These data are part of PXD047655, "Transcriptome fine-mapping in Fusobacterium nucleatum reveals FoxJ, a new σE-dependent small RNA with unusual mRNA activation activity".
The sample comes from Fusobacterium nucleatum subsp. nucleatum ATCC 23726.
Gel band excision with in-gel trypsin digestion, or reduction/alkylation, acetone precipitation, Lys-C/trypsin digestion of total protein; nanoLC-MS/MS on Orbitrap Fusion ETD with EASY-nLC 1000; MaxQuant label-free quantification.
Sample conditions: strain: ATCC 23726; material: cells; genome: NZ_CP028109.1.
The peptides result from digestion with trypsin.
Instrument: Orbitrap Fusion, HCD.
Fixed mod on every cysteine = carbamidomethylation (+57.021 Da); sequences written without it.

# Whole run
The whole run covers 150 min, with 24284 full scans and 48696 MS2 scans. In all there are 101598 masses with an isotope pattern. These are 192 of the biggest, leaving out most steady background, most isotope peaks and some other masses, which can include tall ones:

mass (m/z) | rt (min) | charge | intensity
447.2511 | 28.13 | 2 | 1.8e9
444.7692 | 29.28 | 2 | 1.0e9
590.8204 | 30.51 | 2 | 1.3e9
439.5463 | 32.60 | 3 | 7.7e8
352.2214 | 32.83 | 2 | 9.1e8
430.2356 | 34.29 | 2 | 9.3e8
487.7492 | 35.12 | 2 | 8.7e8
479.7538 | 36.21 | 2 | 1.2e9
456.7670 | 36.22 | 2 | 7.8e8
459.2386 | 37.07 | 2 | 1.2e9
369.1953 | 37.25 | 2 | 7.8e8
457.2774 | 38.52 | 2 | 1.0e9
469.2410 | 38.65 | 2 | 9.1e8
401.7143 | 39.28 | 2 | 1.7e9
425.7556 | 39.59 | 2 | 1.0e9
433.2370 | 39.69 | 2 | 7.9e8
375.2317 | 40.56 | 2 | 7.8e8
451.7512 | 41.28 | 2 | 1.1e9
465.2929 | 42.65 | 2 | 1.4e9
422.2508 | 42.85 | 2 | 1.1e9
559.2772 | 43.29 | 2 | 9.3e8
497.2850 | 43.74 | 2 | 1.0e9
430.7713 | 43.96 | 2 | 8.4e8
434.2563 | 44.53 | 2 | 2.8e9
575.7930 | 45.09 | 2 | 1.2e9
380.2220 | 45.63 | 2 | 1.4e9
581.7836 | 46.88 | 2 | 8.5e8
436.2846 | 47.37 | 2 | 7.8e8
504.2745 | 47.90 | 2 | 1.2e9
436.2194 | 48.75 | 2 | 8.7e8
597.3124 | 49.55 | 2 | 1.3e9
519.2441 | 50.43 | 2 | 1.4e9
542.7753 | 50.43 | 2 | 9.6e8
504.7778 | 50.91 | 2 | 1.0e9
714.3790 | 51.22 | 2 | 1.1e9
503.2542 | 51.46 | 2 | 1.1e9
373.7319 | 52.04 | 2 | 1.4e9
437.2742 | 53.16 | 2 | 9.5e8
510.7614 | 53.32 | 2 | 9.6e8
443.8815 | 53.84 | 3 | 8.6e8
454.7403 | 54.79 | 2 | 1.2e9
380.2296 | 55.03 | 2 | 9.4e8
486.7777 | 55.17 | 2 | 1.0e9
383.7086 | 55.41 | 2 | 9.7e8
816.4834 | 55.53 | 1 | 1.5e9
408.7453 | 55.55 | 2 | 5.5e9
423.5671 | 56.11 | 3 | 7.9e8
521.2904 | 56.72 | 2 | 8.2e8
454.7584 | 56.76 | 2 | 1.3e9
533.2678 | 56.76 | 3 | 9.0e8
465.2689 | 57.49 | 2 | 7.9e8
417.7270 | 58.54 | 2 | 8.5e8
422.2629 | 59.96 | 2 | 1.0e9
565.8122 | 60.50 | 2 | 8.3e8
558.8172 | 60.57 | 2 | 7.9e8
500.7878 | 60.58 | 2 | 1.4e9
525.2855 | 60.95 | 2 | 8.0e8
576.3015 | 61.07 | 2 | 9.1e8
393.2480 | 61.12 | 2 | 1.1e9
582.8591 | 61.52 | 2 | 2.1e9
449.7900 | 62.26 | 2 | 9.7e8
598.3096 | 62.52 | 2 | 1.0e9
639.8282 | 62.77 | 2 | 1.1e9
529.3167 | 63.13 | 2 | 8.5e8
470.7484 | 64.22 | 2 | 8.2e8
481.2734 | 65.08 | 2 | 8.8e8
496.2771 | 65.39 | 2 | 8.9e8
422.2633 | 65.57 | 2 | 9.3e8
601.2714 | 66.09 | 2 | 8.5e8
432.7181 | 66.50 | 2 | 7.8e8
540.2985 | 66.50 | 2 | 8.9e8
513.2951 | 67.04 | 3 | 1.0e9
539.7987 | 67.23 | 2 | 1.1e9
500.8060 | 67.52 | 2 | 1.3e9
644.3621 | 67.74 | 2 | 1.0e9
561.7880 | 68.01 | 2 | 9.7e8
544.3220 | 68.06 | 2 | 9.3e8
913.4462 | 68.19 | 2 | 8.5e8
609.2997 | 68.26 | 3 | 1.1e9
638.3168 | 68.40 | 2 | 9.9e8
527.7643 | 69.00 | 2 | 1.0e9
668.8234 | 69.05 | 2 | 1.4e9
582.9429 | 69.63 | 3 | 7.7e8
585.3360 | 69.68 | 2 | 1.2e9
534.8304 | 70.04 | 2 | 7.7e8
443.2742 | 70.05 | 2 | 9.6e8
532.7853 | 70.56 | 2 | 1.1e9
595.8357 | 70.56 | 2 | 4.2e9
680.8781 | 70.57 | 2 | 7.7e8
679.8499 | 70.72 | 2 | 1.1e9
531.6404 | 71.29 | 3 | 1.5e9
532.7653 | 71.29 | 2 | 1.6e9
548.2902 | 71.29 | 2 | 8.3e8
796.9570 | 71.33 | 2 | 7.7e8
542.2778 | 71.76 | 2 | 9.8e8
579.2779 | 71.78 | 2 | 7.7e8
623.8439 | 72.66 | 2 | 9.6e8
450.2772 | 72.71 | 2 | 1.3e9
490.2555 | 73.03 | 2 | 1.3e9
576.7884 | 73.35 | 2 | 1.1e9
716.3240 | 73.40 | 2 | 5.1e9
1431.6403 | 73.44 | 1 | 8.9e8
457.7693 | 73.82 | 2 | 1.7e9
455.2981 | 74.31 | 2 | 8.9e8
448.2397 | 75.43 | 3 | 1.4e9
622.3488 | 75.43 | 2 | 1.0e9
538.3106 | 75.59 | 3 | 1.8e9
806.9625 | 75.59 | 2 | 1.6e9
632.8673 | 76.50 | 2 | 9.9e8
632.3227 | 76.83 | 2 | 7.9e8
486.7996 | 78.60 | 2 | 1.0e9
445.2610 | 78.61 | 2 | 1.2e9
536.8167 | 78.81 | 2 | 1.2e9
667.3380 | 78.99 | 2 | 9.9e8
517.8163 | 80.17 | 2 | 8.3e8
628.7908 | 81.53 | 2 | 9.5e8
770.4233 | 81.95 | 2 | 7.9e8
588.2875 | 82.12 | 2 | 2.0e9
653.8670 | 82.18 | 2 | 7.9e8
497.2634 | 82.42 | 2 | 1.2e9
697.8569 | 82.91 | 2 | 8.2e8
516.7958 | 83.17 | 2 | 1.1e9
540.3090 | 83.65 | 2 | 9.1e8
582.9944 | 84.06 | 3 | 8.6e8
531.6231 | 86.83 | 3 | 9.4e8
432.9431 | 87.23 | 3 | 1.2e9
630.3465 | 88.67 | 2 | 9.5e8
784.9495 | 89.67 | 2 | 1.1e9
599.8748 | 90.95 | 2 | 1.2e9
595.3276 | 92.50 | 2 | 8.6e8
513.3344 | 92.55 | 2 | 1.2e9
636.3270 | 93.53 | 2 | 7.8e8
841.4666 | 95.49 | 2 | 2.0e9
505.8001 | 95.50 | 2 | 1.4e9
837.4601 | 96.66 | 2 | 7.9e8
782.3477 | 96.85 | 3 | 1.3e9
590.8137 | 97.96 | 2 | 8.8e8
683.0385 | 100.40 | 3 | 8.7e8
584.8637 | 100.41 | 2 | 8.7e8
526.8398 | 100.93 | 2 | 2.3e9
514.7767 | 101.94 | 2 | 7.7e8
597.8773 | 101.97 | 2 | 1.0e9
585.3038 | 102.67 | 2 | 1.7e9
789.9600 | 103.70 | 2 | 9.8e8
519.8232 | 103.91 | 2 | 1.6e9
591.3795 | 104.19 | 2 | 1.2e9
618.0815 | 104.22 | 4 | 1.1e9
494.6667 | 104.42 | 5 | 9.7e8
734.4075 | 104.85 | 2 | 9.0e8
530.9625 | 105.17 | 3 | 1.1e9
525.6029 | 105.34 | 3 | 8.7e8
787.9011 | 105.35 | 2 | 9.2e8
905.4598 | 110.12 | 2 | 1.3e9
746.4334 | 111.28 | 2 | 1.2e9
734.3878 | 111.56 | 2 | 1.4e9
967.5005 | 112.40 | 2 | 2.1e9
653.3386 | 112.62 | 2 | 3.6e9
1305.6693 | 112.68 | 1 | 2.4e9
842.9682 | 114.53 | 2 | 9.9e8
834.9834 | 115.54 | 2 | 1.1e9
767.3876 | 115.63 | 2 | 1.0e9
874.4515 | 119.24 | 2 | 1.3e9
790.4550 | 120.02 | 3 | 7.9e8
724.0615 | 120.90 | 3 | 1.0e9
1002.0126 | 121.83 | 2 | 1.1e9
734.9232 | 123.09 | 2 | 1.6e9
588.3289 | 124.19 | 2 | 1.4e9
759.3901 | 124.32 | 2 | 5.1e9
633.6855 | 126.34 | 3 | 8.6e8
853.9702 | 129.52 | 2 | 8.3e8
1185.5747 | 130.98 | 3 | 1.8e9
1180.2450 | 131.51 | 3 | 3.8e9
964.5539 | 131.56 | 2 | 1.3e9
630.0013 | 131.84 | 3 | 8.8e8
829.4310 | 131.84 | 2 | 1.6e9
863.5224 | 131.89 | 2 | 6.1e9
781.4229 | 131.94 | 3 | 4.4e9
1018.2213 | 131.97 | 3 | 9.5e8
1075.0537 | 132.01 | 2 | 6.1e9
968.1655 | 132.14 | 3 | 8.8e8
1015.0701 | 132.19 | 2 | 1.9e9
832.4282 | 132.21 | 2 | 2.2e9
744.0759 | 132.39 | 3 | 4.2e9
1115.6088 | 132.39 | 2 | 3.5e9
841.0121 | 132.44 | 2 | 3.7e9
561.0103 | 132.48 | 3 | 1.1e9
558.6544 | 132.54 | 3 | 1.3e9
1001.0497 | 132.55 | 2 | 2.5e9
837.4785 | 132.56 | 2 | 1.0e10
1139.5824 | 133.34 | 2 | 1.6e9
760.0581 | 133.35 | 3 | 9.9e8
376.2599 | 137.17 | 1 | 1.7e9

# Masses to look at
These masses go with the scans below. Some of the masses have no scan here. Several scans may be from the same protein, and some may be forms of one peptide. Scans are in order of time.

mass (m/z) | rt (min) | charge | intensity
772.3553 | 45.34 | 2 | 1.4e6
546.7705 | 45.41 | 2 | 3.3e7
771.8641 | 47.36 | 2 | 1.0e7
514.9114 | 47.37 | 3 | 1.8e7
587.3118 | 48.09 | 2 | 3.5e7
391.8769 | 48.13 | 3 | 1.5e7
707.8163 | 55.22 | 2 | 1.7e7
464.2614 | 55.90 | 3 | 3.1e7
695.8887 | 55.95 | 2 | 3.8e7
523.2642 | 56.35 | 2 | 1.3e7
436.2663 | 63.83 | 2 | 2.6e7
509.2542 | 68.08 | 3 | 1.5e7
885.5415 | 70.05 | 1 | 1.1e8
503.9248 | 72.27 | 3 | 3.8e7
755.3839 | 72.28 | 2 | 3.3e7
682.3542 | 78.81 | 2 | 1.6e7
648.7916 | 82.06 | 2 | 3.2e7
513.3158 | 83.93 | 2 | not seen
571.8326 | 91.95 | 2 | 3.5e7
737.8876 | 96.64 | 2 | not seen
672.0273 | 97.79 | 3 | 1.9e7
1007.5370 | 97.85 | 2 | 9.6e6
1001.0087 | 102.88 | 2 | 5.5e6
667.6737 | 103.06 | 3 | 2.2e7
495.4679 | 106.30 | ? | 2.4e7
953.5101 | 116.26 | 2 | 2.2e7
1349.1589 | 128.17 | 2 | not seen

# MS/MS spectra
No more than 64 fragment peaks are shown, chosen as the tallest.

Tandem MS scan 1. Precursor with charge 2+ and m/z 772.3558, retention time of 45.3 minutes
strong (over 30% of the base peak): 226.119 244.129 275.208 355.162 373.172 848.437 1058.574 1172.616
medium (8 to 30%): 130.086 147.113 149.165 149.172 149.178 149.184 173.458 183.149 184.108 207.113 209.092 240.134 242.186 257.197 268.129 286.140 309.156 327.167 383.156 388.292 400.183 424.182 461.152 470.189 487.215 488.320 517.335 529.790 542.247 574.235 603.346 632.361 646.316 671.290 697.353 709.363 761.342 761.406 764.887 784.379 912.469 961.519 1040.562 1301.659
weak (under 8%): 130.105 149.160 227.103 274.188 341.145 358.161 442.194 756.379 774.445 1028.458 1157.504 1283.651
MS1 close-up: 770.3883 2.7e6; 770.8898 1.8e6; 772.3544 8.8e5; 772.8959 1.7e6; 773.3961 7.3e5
Rank 1: FSDGSDFNAN(deam)NVKK
Confidence in the match: moderate
Also possible: none in contention
Peak labels: 147.113 (y1+), 275.208 (y2+), 488.320 (y4+), 603.346 (y5+), 130.086 (y1-NH3+), 257.197 (y2-H2O+), 207.113 (a2+)

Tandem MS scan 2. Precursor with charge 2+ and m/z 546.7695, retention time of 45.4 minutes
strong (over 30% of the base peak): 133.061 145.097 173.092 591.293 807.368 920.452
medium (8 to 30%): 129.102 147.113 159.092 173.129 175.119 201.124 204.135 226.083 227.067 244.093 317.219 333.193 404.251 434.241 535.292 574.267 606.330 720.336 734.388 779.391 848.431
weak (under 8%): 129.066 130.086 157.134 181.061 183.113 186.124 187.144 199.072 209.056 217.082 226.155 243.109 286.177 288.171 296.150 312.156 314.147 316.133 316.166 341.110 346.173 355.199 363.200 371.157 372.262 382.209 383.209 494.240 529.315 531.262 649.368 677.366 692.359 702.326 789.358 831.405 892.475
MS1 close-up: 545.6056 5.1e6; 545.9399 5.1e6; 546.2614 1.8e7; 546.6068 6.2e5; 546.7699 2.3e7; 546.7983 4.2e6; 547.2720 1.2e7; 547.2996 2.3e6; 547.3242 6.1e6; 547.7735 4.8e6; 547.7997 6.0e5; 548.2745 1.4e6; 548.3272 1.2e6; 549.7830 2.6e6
Rank 1: TAISEPMSTR
Confidence in the match: very strong
Also possible: none in contention
Peak labels: 175.119 (y1+), 363.200 (y3+), 494.240 (y4+), 591.293 (y5+), 296.150 (y5++), 720.336 (y6+), 807.368 (y7+), 920.452 (y8+), 173.092 (b2+), 286.177 (b3+), 346.173 (y3-NH3+), 574.267 (y5-NH3+), 702.326 (y6-H2O+), 789.358 (y7-H2O+), 355.199 (b4-H2O+), 145.097 (a2+), 173.129 (int. IS-CO), 183.113 (int. IS-H2O), 199.072 (int. SE-H2O), 201.124 (int. IS), 217.082 (int. SE), 316.133 (int. PMS)
Likely also present: DQNGAAMSLGK, charge 2, m/z 546.26; its peaks: 147.113 (y1+), 204.135 (y2+), 244.093 (b2+), 317.219 (y3+), 404.251 (y4+), 535.292 (y5+), 606.330 (y6+), 677.366 (y7+), 734.388 (y8+), 848.431 (y9+)

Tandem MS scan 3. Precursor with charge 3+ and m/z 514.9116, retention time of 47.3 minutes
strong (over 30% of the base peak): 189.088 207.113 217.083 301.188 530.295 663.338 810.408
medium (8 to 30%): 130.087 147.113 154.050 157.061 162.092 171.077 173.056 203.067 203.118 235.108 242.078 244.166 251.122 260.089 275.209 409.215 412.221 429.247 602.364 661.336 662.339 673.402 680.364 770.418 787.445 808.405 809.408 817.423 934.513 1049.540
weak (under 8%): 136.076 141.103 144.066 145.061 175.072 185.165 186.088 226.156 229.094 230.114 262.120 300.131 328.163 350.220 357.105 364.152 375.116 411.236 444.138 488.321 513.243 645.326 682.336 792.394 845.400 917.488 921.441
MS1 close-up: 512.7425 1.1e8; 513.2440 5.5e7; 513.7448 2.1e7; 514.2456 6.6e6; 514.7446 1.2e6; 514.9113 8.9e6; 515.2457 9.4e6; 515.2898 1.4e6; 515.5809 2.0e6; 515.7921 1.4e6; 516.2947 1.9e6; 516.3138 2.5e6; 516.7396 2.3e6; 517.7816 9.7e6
Rank 1: FSDGSDFNANNVKK
Confidence in the match: very strong
Also possible: none in contention
Peak labels: 147.113 (y1+), 275.209 (y2+), 488.321 (y4+), 602.364 (y5+), 673.402 (y6+), 787.445 (y7+), 934.513 (y8+), 1049.540 (y9+), 235.108 (b2+), 130.087 (y1-NH3+), 770.418 (y7-NH3+), 917.488 (y8-NH3+), 207.113 (a2+), 242.078 (int. SDG-H2O), 260.089 (int. SDG), 300.131 (int. NAN), 328.163 (int. NNV), 375.116 (int. DGSD)

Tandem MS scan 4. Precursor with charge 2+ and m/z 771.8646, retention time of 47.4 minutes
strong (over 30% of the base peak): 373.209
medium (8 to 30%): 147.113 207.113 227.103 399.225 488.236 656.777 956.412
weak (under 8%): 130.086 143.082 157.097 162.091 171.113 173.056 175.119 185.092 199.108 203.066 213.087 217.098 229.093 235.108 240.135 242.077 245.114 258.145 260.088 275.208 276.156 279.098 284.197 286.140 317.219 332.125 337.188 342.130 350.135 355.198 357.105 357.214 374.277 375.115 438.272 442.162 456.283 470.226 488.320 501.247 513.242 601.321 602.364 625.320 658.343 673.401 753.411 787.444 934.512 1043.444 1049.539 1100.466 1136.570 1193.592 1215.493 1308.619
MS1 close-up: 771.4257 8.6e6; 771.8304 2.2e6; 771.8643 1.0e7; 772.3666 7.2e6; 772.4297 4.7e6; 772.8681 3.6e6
The same neutral mass as scan 3, in a different charge state and at about the same time. Shared peaks include scan 3's y1+, y2+, y4+, y5+, y6+, y7+, y8+ and y9+.
Rank 1: FSDGSDFNANNVKK
Confidence in the match: very strong
Also possible: none in contention
Peak labels: 147.113 (y1+), 275.208 (y2+), 374.277 (y3+), 488.320 (y4+), 602.364 (y5+), 673.401 (y6+), 787.444 (y7+), 934.512 (y8+), 1049.539 (y9+), 1136.570 (y10+), 1193.592 (y11+), 1308.619 (y12+), 235.108 (b2+), 350.135 (b3+), 130.086 (y1-NH3+), 217.098 (b2-H2O+), 332.125 (b3-H2O+), 207.113 (a2+), 242.077 (int. SDG-H2O), 260.088 (int. SDG), 375.115 (int. DGSD)

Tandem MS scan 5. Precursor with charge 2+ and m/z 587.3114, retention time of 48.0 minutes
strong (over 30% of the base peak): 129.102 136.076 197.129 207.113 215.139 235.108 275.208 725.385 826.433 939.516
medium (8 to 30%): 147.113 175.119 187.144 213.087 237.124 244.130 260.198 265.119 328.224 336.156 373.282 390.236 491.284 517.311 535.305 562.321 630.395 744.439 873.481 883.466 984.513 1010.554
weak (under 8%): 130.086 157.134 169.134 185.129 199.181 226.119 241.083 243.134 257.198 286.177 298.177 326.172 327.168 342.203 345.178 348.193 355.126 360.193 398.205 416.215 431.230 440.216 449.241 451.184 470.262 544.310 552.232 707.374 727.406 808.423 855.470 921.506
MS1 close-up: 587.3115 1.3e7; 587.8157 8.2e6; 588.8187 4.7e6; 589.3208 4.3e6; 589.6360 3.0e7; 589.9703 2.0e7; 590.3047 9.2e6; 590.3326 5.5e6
Rank 1: YALTYATDKK
Confidence in the match: very strong
Also possible: none in contention
Peak labels: 147.113 (y1+), 275.208 (y2+), 390.236 (y3+), 491.284 (y4+), 562.321 (y5+), 725.385 (y6+), 826.433 (y7+), 939.516 (y8+), 470.262 (y8++), 1010.554 (y9+), 235.108 (b2+), 348.193 (b3+), 449.241 (b4+), 129.102 (y1-H2O+), 130.086 (y1-NH3+), 257.198 (y2-H2O+), 544.310 (y5-H2O+), 707.374 (y6-H2O+), 808.423 (y7-H2O+), 921.506 (y8-H2O+), 431.230 (b4-H2O+), 207.113 (a2+), 157.134 (int. AL-CO), 185.129 (int. AL), 187.144 (int. LT-CO), 197.129 (int. LT-H2O), 215.139 (int. LT), 237.124 (int. TY-CO), 244.130 (int. DK), 265.119 (int. TY), 286.177 (int. ALT), 327.168 (int. TDK-H2O), 336.156 (int. TYA), 345.178 (int. TDK), 416.215 (int. ATDK), 451.184 (int. YATD), 136.076 (imm(Y))

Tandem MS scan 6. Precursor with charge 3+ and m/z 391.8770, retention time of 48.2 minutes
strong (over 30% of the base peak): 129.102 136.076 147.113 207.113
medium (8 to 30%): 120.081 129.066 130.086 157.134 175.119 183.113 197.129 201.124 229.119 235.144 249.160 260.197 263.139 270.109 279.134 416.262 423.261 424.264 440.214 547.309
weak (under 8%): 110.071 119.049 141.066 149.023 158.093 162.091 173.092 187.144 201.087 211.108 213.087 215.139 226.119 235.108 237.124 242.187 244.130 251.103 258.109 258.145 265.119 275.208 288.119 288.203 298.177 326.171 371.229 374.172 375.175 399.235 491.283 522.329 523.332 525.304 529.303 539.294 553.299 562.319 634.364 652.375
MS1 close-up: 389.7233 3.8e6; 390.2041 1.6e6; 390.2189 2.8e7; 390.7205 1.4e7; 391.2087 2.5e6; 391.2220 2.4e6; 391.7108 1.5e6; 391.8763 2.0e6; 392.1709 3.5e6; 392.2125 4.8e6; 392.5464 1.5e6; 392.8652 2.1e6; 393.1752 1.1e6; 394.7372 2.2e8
Same neutral mass as scan 5, at another charge and at about the same time. The peaks in common include that scan's b2+, y1+, y2+, y4+ and y5+.
Rank 1: YALTYATDKK
Confidence in the match: strong
Also possible: none in contention
Peak labels: 147.113 (y1+), 275.208 (y2+), 491.283 (y4+), 562.319 (y5+), 235.108 (b2+), 129.102 (y1-H2O+), 130.086 (y1-NH3+), 207.113 (a2+), 270.109 (int. ATD-H2O), 288.119 (int. ATD), 136.076 (imm(Y))

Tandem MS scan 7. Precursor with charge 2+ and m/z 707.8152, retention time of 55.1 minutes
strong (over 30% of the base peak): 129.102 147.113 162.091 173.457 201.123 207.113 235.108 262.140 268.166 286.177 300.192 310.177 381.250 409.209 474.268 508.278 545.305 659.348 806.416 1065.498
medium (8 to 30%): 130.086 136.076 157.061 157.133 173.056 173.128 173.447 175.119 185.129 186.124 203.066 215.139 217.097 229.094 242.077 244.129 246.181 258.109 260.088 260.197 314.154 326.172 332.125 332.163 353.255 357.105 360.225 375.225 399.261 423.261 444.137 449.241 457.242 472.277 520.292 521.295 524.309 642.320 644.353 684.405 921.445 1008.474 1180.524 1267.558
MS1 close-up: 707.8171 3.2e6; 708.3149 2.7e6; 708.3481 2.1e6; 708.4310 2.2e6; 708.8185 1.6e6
Relative to scan 3, the neutral mass is about 128.10 Da lighter. The peaks in common include scan 3's b2+ and y1+. Moved by the same mass: that scan's y4+ to 360.225 (y3+ here), y5+ to 474.268 (y4+ here), y6+ to 545.305 (y5+ here), y7+ to 659.348 (y6+ here), y8+ to 806.416 (y7+ here).
Rank 1: FSDGSDFNANNVK
Confidence in the match: very strong
Also possible: none in contention
Peak labels: 147.113 (y1+), 246.181 (y2+), 360.225 (y3+), 474.268 (y4+), 545.305 (y5+), 659.348 (y6+), 806.416 (y7+), 921.445 (y8+), 1008.474 (y9+), 1065.498 (y10+), 1180.524 (y11+), 1267.558 (y12+), 235.108 (b2+), 129.102 (y1-H2O+), 130.086 (y1-NH3+), 457.242 (y4-NH3+), 642.320 (y6-NH3+), 217.097 (b2-H2O+), 332.125 (b3-H2O+), 207.113 (a2+), 242.077 (int. SDG-H2O), 260.088 (int. SDG)

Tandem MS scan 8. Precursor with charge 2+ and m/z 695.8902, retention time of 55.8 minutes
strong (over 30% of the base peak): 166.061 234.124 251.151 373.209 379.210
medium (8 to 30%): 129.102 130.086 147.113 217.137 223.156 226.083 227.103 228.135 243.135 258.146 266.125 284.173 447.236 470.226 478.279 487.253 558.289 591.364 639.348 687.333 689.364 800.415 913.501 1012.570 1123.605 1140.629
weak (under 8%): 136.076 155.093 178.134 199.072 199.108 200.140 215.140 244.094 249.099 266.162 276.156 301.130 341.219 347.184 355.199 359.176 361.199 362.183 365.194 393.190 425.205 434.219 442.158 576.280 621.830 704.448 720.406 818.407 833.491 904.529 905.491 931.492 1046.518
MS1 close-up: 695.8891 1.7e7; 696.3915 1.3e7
Rank 1: IHQVLLEANPEK
Confidence in the match: very strong
Also possible: none in contention
Peak labels: 147.113 (y1+), 276.156 (y2+), 373.209 (y3+), 487.253 (y4+), 558.289 (y5+), 687.333 (y6+), 800.415 (y7+), 913.501 (y8+), 1012.570 (y9+), 1140.629 (y10+), 639.348 (y11++), 251.151 (b2+), 379.210 (b3+), 478.279 (b4+), 591.364 (b5+), 704.448 (b6+), 833.491 (b7+), 904.529 (b8+), 129.102 (y1-H2O+), 130.086 (y1-NH3+), 258.146 (y2-H2O+), 355.199 (y3-H2O+), 470.226 (y4-NH3+), 1123.605 (y10-NH3+), 361.199 (b3-H2O+), 362.183 (b3-NH3+), 223.156 (a2+), 199.108 (int. PE-CO), 200.140 (int. QV-CO), 215.140 (int. LE-CO), 227.103 (int. PE), 228.135 (int. QV), 243.135 (int. LE), 266.125 (int. HQ), 341.219 (int. QVL), 365.194 (int. HQV)

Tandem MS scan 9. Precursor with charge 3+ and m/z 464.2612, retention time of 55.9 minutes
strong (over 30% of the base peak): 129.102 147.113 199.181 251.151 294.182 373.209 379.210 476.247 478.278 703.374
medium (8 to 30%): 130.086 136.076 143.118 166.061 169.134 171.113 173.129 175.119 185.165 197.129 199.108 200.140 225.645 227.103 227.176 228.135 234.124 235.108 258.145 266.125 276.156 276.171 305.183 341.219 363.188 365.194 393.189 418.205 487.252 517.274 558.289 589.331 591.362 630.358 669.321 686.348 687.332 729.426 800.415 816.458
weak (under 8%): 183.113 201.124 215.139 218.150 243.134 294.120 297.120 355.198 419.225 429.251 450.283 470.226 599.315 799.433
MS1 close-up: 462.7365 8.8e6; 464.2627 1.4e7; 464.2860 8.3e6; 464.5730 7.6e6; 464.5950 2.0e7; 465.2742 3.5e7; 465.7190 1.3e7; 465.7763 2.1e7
Same neutral mass as scan 8, at another charge and at about the same time. Recurring here: scan 8's b5+, y1+, y2+, y3+, y4+, y5+, y6+ and y7+.
Rank 1: IHQVLLEANPEK
Confidence in the match: very strong
Also possible: none in contention
Peak labels: 147.113 (y1+), 276.156 (y2+), 373.209 (y3+), 487.252 (y4+), 558.289 (y5+), 687.332 (y6+), 800.415 (y7+), 251.151 (b2+), 379.210 (b3+), 478.278 (b4+), 591.362 (b5+), 129.102 (y1-H2O+), 130.086 (y1-NH3+), 258.145 (y2-H2O+), 355.198 (y3-H2O+), 470.226 (y4-NH3+), 669.321 (y6-H2O+), 816.458 (b7-NH3+), 450.283 (a4+), 341.219 (int. QVL), 365.194 (int. HQV)

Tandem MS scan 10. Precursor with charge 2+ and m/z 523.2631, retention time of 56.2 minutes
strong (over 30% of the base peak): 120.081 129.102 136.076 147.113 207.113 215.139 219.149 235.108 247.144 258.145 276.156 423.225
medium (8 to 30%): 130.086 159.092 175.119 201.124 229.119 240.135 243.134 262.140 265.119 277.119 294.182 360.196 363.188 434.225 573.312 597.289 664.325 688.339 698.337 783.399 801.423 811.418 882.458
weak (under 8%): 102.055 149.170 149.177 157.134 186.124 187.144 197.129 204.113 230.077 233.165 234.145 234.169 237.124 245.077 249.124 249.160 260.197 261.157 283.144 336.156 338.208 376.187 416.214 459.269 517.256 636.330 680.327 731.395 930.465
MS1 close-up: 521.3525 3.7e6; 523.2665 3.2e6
Compared with scan 5, the neutral mass is about 128.10 Da lighter. Recurring here: scan 5's b2+ and y1+. Moved by the same mass: that scan's y3+ to 262.140 (y2+ here), y4+ to 363.188 (y3+ here), y5+ to 434.225 (y4+ here), y6+ to 597.289 (y5+ here), y7+ to 698.337 (y6+ here).
Rank 1: YALTYATDK
Confidence in the match: very strong
Also possible: none in contention
Peak labels: 147.113 (y1+), 262.140 (y2+), 363.188 (y3+), 434.225 (y4+), 597.289 (y5+), 698.337 (y6+), 811.418 (y7+), 882.458 (y8+), 235.108 (b2+), 129.102 (y1-H2O+), 130.086 (y1-NH3+), 416.214 (y4-H2O+), 680.327 (y6-H2O+), 207.113 (a2+), 336.156 (int. TYA), 136.076 (imm(Y))

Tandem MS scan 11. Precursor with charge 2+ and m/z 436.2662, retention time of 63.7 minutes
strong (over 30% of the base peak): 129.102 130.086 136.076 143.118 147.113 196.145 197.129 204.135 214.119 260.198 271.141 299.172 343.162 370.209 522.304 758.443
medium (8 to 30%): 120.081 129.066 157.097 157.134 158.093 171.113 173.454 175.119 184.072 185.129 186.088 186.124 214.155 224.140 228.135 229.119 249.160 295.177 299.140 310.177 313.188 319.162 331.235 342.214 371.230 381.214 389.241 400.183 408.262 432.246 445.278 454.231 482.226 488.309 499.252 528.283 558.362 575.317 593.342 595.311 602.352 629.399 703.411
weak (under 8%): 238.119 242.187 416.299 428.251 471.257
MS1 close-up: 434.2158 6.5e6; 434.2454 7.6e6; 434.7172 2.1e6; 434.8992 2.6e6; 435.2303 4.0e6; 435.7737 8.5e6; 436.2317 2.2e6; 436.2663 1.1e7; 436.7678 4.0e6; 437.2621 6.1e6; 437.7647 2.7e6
Rank 1: IGVNVEIK
Confidence in the match: very strong
Also possible: none in contention
Peak labels: 147.113 (y1+), 260.198 (y2+), 389.241 (y3+), 488.309 (y4+), 602.352 (y5+), 758.443 (y7+), 171.113 (b2+), 129.102 (y1-H2O+), 130.086 (y1-NH3+), 371.230 (y3-H2O+), 595.311 (b6-NH3+), 143.118 (a2+), 242.187 (a3+), 271.141 (int. GVN), 343.162 (int. NVE), 370.209 (int. GVNV)
Likely also present: QIALNAIK, charge 2, m/z 435.78; its peaks: 313.188 (b3+), 331.235 (y3+), 445.278 (y4+), 558.362 (y5+), 629.399 (y6+)

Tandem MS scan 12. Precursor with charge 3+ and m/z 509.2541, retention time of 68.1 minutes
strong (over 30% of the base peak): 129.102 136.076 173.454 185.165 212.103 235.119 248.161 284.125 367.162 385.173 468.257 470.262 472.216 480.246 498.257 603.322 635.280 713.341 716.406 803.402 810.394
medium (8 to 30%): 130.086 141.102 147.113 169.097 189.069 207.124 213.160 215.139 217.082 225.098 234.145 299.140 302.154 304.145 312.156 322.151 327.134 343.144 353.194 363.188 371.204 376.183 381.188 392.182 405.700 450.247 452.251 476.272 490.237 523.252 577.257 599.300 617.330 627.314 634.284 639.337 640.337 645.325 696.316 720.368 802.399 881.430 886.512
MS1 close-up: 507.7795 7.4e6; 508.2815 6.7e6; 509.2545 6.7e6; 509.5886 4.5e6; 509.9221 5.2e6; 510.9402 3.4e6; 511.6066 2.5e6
Rank 1: PADTIFAPNMPHSK
Confidence in the match: very strong
Also possible: none in contention
Peak labels: 147.113 (y1+), 234.145 (y2+), 371.204 (y3+), 468.257 (y4+), 599.300 (y5+), 713.341 (y6+), 810.394 (y7+), 405.700 (y7++), 881.430 (y8+), 169.097 (b2+), 284.125 (b3+), 385.173 (b4+), 498.257 (b5+), 645.325 (b6+), 129.102 (y1-H2O+), 130.086 (y1-NH3+), 353.194 (y3-H2O+), 450.247 (y4-H2O+), 696.316 (y6-NH3+), 367.162 (b4-H2O+), 480.246 (b5-H2O+), 627.314 (b6-H2O+), 141.102 (a2+), 470.262 (a5+), 617.330 (a6+), 207.124 (int. PH-CO), 212.103 (int. PN), 215.139 (int. TI), 217.082 (int. DT), 225.098 (int. HS), 235.119 (int. PH), 322.151 (int. PHS), 343.144 (int. PNM), 577.257 (int. PNMPH)

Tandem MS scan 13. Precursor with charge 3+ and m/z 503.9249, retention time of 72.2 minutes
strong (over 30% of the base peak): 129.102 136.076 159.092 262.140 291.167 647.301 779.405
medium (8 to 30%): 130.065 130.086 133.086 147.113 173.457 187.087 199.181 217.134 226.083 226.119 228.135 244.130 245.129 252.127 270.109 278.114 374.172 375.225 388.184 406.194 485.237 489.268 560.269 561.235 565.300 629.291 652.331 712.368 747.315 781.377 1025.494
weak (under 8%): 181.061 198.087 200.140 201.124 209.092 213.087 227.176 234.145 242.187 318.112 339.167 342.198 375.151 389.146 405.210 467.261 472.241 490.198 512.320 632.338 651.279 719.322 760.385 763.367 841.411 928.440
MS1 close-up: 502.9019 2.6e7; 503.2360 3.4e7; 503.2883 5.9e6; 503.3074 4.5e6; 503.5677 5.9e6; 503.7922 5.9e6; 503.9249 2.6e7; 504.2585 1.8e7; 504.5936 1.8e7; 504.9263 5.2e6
Rank 1: QDLKPFEYNLDK
Confidence in the match: very strong
Also possible: none in contention
Peak labels: 147.113 (y1+), 262.140 (y2+), 375.225 (y3+), 489.268 (y4+), 652.331 (y5+), 781.377 (y6+), 928.440 (y7+), 1025.494 (y8+), 129.102 (y1-H2O+), 130.086 (y1-NH3+), 244.130 (y2-H2O+), 472.241 (y4-NH3+), 763.367 (y6-H2O+), 226.083 (b2-H2O+), 339.167 (b3-H2O+), 467.261 (b4-H2O+), 565.300 (b5-NH3+), 712.368 (b6-NH3+), 841.411 (b7-NH3+), 374.172 (int. PFE), 651.279 (int. PFEYN), 136.076 (imm(Y))

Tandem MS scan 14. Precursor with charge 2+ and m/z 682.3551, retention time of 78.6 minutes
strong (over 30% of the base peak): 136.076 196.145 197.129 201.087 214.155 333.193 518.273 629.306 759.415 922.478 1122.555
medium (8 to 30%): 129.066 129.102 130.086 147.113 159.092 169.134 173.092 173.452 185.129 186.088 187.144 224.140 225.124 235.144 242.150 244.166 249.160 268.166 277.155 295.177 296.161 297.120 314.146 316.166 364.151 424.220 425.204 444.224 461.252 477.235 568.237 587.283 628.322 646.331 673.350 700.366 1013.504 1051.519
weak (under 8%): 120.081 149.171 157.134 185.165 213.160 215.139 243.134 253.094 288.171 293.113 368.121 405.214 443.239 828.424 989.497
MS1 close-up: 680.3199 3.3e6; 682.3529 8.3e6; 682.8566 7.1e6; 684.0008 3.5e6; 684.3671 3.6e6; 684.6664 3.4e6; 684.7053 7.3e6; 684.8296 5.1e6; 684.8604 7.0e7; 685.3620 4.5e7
Rank 1: QIAEYIQGQWK
Confidence in the match: very strong
Also possible: none in contention
Peak labels: 147.113 (y1+), 333.193 (y2+), 461.252 (y3+), 518.273 (y4+), 646.331 (y5+), 759.415 (y6+), 922.478 (y7+), 1051.519 (y8+), 1122.555 (y9+), 242.150 (b2+), 129.102 (y1-H2O+), 130.086 (y1-NH3+), 316.166 (y2-NH3+), 443.239 (y3-H2O+), 444.224 (y3-NH3+), 629.306 (y5-NH3+), 224.140 (b2-H2O+), 225.124 (b2-NH3+), 295.177 (b3-H2O+), 296.161 (b3-NH3+), 424.220 (b4-H2O+), 425.204 (b4-NH3+), 587.283 (b5-H2O+), 700.366 (b6-H2O+), 828.424 (b7-H2O+), 1013.504 (b9-H2O+), 214.155 (a2+), 673.350 (p-H2O++), 157.134 (int. IA-CO), 173.092 (int. AE-CO), 185.129 (int. IA), 186.088 (int. QG), 201.087 (int. AE), 249.160 (int. YI-CO), 277.155 (int. YI), 293.113 (int. EY), 314.146 (int. QGQ), 364.151 (int. AEY), 405.214 (int. YIQ), 477.235 (int. IAEY), 136.076 (imm(Y)), 159.092 (imm(W))

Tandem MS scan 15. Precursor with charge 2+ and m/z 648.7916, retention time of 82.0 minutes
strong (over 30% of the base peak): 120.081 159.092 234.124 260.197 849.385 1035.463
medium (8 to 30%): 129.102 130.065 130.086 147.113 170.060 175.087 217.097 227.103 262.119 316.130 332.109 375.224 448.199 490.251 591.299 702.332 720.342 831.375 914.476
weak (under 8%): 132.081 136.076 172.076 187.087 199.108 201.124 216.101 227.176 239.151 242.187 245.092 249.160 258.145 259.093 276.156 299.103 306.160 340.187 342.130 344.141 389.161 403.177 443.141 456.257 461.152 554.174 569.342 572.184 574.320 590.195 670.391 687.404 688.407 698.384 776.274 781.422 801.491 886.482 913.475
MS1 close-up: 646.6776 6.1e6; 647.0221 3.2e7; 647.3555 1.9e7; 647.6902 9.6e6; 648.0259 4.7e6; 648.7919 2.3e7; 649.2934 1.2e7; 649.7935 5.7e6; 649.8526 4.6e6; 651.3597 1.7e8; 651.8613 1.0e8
Rank 1: NFWEETDDLK
Confidence in the match: very strong
Also possible: none in contention
Peak labels: 147.113 (y1+), 260.197 (y2+), 375.224 (y3+), 490.251 (y4+), 591.299 (y5+), 720.342 (y6+), 849.385 (y7+), 1035.463 (y8+), 262.119 (b2+), 448.199 (b3+), 129.102 (y1-H2O+), 130.086 (y1-NH3+), 242.187 (y2-H2O+), 702.332 (y6-H2O+), 831.375 (y7-H2O+), 245.092 (b2-NH3+), 234.124 (a2+), 259.093 (int. EE), 316.130 (int. WE), 332.109 (int. TDD), 461.152 (int. ETDD), 120.081 (imm(F)), 159.092 (imm(W))

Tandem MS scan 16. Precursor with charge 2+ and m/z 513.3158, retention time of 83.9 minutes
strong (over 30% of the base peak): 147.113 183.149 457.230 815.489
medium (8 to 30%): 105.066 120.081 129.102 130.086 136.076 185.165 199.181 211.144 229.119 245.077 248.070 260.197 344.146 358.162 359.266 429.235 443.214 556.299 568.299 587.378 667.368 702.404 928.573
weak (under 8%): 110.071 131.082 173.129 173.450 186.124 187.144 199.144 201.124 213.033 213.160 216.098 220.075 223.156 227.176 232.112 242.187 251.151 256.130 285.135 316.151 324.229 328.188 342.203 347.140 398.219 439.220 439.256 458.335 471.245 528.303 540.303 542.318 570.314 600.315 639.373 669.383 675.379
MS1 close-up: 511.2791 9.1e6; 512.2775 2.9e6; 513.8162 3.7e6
Rank 1: PILDEVVIK
Confidence in the match: very strong
Also possible: none in contention
Peak labels: 147.113 (y1+), 260.197 (y2+), 359.266 (y3+), 458.335 (y4+), 587.378 (y5+), 702.404 (y6+), 815.489 (y7+), 928.573 (y8+), 211.144 (b2+), 324.229 (b3+), 439.256 (b4+), 568.299 (b5+), 667.368 (b6+), 129.102 (y1-H2O+), 130.086 (y1-NH3+), 242.187 (y2-H2O+), 183.149 (a2+), 540.303 (a5+), 639.373 (a6+), 185.165 (int. VI-CO), 199.144 (int. VV), 199.181 (int. IL-CO), 201.124 (int. LD-CO), 213.160 (int. VI), 227.176 (int. IL), 229.119 (int. LD), 245.077 (int. DE), 328.188 (int. EVV), 342.203 (int. ILD), 344.146 (int. DEV), 358.162 (int. LDE), 443.214 (int. DEVV), 457.230 (int. LDEV), 471.245 (int. ILDE)

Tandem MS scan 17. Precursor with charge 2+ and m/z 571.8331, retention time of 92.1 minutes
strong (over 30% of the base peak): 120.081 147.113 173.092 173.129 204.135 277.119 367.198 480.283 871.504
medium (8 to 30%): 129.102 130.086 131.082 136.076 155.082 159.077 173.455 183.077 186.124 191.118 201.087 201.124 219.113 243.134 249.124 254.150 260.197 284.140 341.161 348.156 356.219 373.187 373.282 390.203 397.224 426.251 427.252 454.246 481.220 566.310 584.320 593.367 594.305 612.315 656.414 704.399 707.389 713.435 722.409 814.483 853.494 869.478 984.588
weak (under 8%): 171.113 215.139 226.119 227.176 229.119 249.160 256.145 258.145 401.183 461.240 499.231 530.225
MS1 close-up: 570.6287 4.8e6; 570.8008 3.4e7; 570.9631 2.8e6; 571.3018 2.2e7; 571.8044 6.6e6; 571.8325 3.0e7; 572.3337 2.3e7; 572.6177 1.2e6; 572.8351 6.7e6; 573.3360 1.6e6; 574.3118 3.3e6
Rank 1: ASIGTGPWILK
Confidence in the match: very strong
Also possible: none in contention
Peak labels: 147.113 (y1+), 260.197 (y2+), 373.282 (y3+), 656.414 (y5+), 713.435 (y6+), 814.483 (y7+), 871.504 (y8+), 984.588 (y9+), 159.077 (b2+), 129.102 (y1-H2O+), 130.086 (y1-NH3+), 853.494 (y8-H2O+), 427.252 (y8-H2O++), 254.150 (b3-H2O+), 131.082 (a2+), 258.145 (int. SIG), 341.161 (int. GPW), 397.224 (int. PWI), 454.246 (int. GPWI)
Likely also present: EAAFEILYGK, charge 2, m/z 570.80; its peaks: 201.087 (b2+), 204.135 (y2+), 367.198 (y3+), 480.283 (y4+), 593.367 (y5+), 722.409 (y6+), 869.478 (y7+)

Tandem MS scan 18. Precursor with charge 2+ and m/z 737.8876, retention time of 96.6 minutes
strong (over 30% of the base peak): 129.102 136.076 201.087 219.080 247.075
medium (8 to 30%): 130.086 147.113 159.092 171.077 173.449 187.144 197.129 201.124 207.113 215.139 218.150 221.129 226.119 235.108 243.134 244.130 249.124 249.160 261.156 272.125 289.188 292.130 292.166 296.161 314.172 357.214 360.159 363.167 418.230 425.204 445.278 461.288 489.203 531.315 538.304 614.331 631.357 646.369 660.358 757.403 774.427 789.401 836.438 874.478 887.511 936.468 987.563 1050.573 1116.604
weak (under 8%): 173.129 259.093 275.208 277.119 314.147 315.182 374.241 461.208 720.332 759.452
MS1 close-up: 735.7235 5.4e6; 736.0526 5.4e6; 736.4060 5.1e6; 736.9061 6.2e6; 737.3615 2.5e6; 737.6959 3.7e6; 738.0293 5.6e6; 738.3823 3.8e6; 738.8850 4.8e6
Rank 1: (pyro)-QIAEYIQGQWKK
Confidence in the match: very strong
Also possible: none in contention
Peak labels: 147.113 (y1+), 275.208 (y2+), 461.288 (y3+), 646.369 (y5+), 774.427 (y6+), 887.511 (y7+), 1050.573 (y8+), 296.161 (b3+), 425.204 (b4+), 129.102 (y1-H2O+), 130.086 (y1-NH3+), 757.403 (y6-NH3+), 207.113 (b2-H2O+), 197.129 (a2+), 314.147 (int. QGQ), 314.172 (int. IAE), 136.076 (imm(Y)), 159.092 (imm(W))
Likely also present: DMLEIDKWALNK, charge 2, m/z 738.39; its peaks: 247.075 (b2+), 261.156 (y2+), 360.159 (b3+), 374.241 (y3+), 445.278 (y4+), 489.203 (b4+), 631.357 (y5+), 759.452 (y6+), 874.478 (y7+), 987.563 (y8+), 1116.604 (y9+)

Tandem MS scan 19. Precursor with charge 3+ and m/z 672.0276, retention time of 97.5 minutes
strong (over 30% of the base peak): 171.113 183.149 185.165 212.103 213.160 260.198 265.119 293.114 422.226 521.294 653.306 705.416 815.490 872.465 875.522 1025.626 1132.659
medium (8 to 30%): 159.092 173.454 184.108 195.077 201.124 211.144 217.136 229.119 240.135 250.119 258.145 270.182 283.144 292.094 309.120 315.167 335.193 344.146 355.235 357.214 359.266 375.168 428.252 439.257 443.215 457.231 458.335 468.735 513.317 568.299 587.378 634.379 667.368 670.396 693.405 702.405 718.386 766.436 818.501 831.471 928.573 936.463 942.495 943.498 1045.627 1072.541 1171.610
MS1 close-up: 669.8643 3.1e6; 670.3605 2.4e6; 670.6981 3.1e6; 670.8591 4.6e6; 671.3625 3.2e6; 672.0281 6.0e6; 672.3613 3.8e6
Compared with scan 16, this peptide measures about 988.44 Da heavier. The peaks in common include that scan's y2+, y3+, y4+, y5+, y6+, y7+ and y8+.
Rank 1: NPNYWGEKPILDEVVIK
Confidence in the match: very strong
Also possible: none in contention
Peak labels: 260.198 (y2+), 359.266 (y3+), 458.335 (y4+), 587.378 (y5+), 702.405 (y6+), 815.490 (y7+), 928.573 (y8+), 1025.626 (y9+), 513.317 (y9++), 670.396 (y12++), 212.103 (b2+), 195.077 (b2-NH3+), 309.120 (b3-NH3+), 184.108 (a2+), 315.167 (int. GEK), 344.146 (int. DEV), 375.168 (int. PNY), 439.257 (int. PILD), 443.215 (int. DEVV), 457.231 (int. LDEV), 568.299 (int. PILDE), 667.368 (int. PILDEV), 159.092 (imm(W))
Likely also present: VLSGLGIAIVSTSK, charge 2, m/z 672.91; its peaks: 213.160 (b2+), 335.193 (y3+), 357.214 (b4+), 422.226 (y4+), 521.294 (y5+), 634.379 (y6+), 705.416 (y7+), 818.501 (y8+), 875.522 (y9+), 1045.627 (y11+), 1132.659 (y12+)

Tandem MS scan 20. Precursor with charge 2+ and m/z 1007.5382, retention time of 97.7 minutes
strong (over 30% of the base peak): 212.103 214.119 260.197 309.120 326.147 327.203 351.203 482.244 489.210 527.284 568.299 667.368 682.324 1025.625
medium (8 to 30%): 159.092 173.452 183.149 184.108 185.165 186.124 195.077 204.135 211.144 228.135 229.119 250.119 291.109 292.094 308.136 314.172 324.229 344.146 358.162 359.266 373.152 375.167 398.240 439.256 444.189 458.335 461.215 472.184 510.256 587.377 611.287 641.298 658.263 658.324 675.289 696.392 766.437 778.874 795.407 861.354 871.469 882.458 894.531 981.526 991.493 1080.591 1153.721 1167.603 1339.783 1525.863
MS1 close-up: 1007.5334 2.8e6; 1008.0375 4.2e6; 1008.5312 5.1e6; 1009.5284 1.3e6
The same neutral mass as scan 19, in a different charge state and at about the same time. The peaks in common include scan 19's b2+, y2+, y3+, y4+, y5+ and y9+.
Rank 1: NPNYWGEKPILDEVVIK
Confidence in the match: very strong
Also possible: none in contention
Peak labels: 260.197 (y2+), 359.266 (y3+), 458.335 (y4+), 587.377 (y5+), 1025.625 (y9+), 1153.721 (y10+), 1339.783 (y12+), 1525.863 (y13+), 212.103 (b2+), 326.147 (b3+), 489.210 (b4+), 675.289 (b5+), 861.354 (b7+), 778.874 (b13++), 195.077 (b2-NH3+), 308.136 (b3-H2O+), 309.120 (b3-NH3+), 472.184 (b4-NH3+), 658.263 (b5-NH3+), 184.108 (a2+), 461.215 (a4+), 324.229 (int. PIL), 344.146 (int. DEV), 358.162 (int. LDE), 373.152 (int. WGE), 375.167 (int. PNY), 439.256 (int. PILD), 568.299 (int. PILDE), 667.368 (int. PILDEV), 159.092 (imm(W))

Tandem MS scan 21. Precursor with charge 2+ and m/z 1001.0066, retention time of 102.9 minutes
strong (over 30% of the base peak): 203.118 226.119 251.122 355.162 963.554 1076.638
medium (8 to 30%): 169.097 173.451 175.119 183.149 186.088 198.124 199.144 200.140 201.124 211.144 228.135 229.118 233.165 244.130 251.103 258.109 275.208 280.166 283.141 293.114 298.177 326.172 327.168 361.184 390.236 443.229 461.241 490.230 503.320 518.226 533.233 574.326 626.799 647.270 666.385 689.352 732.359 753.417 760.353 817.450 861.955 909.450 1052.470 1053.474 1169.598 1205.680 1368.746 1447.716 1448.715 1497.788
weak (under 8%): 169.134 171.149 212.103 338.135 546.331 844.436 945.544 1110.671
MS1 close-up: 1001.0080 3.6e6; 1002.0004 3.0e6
Rank 1: FMPQEYELPLSYIDKK
Confidence in the match: very strong
Also possible: none in contention
Peak labels: 275.208 (y2+), 390.236 (y3+), 503.320 (y4+), 666.385 (y5+), 753.417 (y6+), 963.554 (y8+), 1076.638 (y9+), 1205.680 (y10+), 1368.746 (y11+), 1497.788 (y12+), 861.955 (y14++), 945.544 (y8-H2O+), 251.122 (a2+), 280.166 (int. PLS-H2O), 298.177 (int. PLS), 355.162 (int. PQE), 461.241 (int. PLSY), 518.226 (int. PQEY), 574.326 (int. PLSYI), 647.270 (int. PQEYE), 689.352 (int. PLSYID), 760.353 (int. PQEYEL)

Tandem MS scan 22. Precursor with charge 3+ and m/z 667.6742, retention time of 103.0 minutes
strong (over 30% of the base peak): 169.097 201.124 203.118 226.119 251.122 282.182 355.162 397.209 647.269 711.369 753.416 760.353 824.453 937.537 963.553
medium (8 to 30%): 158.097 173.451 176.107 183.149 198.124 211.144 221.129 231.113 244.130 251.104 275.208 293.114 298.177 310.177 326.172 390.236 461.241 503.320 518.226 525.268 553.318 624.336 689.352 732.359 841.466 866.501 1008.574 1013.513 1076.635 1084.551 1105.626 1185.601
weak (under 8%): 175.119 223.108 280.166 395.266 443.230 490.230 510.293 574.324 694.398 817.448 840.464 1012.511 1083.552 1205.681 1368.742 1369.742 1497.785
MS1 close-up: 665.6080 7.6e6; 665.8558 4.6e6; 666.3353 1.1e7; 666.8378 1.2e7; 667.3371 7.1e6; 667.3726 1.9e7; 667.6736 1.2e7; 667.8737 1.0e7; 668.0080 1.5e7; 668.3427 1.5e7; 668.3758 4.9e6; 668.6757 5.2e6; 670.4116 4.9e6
Same neutral mass as scan 21, in a different charge state and at about the same time. The peaks in common include that scan's y3+, y4+, y6+, y8+, y9+, y10+, y11+ and y12+.
Rank 1: FMPQEYELPLSYIDKK
Confidence in the match: very strong
Also possible: none in contention
Peak labels: 275.208 (y2+), 390.236 (y3+), 503.320 (y4+), 753.416 (y6+), 866.501 (y7+), 963.553 (y8+), 1076.635 (y9+), 1205.681 (y10+), 1368.742 (y11+), 1497.785 (y12+), 251.122 (a2+), 1369.742 (y11+ isotope)

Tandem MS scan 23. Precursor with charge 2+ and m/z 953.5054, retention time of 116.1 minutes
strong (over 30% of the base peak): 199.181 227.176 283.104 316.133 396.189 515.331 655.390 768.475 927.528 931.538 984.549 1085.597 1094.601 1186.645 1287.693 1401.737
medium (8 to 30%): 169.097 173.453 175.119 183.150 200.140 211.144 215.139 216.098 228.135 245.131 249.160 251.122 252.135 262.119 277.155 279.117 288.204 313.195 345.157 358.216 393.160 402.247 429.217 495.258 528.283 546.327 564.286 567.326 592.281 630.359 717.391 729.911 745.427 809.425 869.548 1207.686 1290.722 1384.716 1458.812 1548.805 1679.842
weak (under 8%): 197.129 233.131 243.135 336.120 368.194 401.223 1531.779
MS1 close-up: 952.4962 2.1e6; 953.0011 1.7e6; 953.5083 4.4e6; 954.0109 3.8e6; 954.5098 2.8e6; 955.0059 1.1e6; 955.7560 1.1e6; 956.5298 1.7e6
Rank 1: LLMFNTTTGPLSDINLR
Confidence in the match: very strong
Also possible: none in contention
Peak labels: 175.119 (y1+), 288.204 (y2+), 402.247 (y3+), 515.331 (y4+), 630.359 (y5+), 717.391 (y6+), 927.528 (y8+), 984.549 (y9+), 1085.597 (y10+), 1186.645 (y11+), 1287.693 (y12+), 1401.737 (y13+), 1548.805 (y14+), 1679.842 (y15+), 227.176 (b2+), 358.216 (b3+), 1384.716 (y13-NH3+), 1531.779 (y14-NH3+), 199.181 (a2+), 183.150 (int. PL-CO), 200.140 (int. IN-CO), 211.144 (int. PL), 216.098 (int. NT), 228.135 (int. IN), 245.131 (int. LM), 251.122 (int. MF-CO), 262.119 (int. FN), 279.117 (int. MF), 393.160 (int. MFN)

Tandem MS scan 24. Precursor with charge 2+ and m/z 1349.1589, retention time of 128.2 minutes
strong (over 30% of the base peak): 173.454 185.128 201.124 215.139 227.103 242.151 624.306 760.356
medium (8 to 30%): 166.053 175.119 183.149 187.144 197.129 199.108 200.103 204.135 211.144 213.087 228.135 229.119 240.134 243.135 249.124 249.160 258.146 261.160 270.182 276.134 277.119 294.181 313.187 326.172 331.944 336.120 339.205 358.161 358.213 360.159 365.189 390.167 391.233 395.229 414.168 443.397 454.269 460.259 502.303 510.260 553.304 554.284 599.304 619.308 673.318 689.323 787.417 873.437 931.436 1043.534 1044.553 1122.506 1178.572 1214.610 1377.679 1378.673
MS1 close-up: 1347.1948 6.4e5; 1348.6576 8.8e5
Rank 1: ALQFEAGELDMIYGNGLISYDTFK at M+2
Confidence in the match: very strong
Also possible: none in contention
Peak labels: 294.181 (y2+), 395.229 (y3+), 510.260 (y4+), 673.318 (y5+), 760.356 (y6+), 873.437 (y7+), 1043.534 (y9+), 1214.610 (y11+), 1377.679 (y12+), 185.128 (b2+), 313.187 (b3+), 460.259 (b4+), 358.161 (int. ELD), 360.159 (int. LDM), 1378.673 (y12+ isotope)

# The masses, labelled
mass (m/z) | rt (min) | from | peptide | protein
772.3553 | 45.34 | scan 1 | FSDGSDFNAN(deam)NVKK (uncertain) | nikA, if the peptide is right
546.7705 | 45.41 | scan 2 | TAISEPMSTR | nikA
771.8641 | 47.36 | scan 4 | FSDGSDFNANNVKK | nikA
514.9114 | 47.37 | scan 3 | FSDGSDFNANNVKK | nikA
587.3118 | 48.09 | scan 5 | YALTYATDKK | nikA
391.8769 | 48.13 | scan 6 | YALTYATDKK | nikA
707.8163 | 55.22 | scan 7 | FSDGSDFNANNVK | nikA
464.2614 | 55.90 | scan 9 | IHQVLLEANPEK | nikA
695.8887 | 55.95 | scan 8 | IHQVLLEANPEK | nikA
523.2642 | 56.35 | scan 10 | YALTYATDK | nikA
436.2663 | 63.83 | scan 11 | IGVNVEIK | nikA
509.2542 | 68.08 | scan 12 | PADTIFAPNMPHSK | nikA
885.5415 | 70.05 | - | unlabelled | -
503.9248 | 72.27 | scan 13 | QDLKPFEYNLDK | nikA
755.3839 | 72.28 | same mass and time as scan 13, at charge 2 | QDLKPFEYNLDK | nikA
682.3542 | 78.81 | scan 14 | QIAEYIQGQWK | nikA
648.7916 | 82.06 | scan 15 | NFWEETDDLK | nikA
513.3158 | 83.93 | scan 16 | PILDEVVIK | nikA
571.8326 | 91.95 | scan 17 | ASIGTGPWILK | nikA
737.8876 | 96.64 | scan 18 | (pyro)-QIAEYIQGQWKK | nikA
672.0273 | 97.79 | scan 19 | NPNYWGEKPILDEVVIK | nikA
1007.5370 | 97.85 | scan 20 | NPNYWGEKPILDEVVIK | nikA
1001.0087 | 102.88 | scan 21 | FMPQEYELPLSYIDKK | nikA
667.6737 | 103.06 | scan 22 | FMPQEYELPLSYIDKK | nikA
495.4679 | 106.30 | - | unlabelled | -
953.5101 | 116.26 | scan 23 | LLMFNTTTGPLSDINLR | nikA
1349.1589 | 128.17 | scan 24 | ALQFEAGELDMIYGNGLISYDTFK at M+2 | nikA

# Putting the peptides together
- Scans 2, 3, 4, 5, 6, 7, 8, 9, 10, 11, 12, 13, 14, 15, 16, 17, 18, 19, 20, 21, 22, 23 and 24: 18 peptides of Nickel ABC transporter, periplasmic nickel-binding protein (nikA, D5RAX1). These scans cover residues 106-119, 192-202, 215-231, 240-263, 273-309, 322-347, 386-405, 411-420, 469-480 and 519-534 of its 534 residues. Scan 1 may belong here too.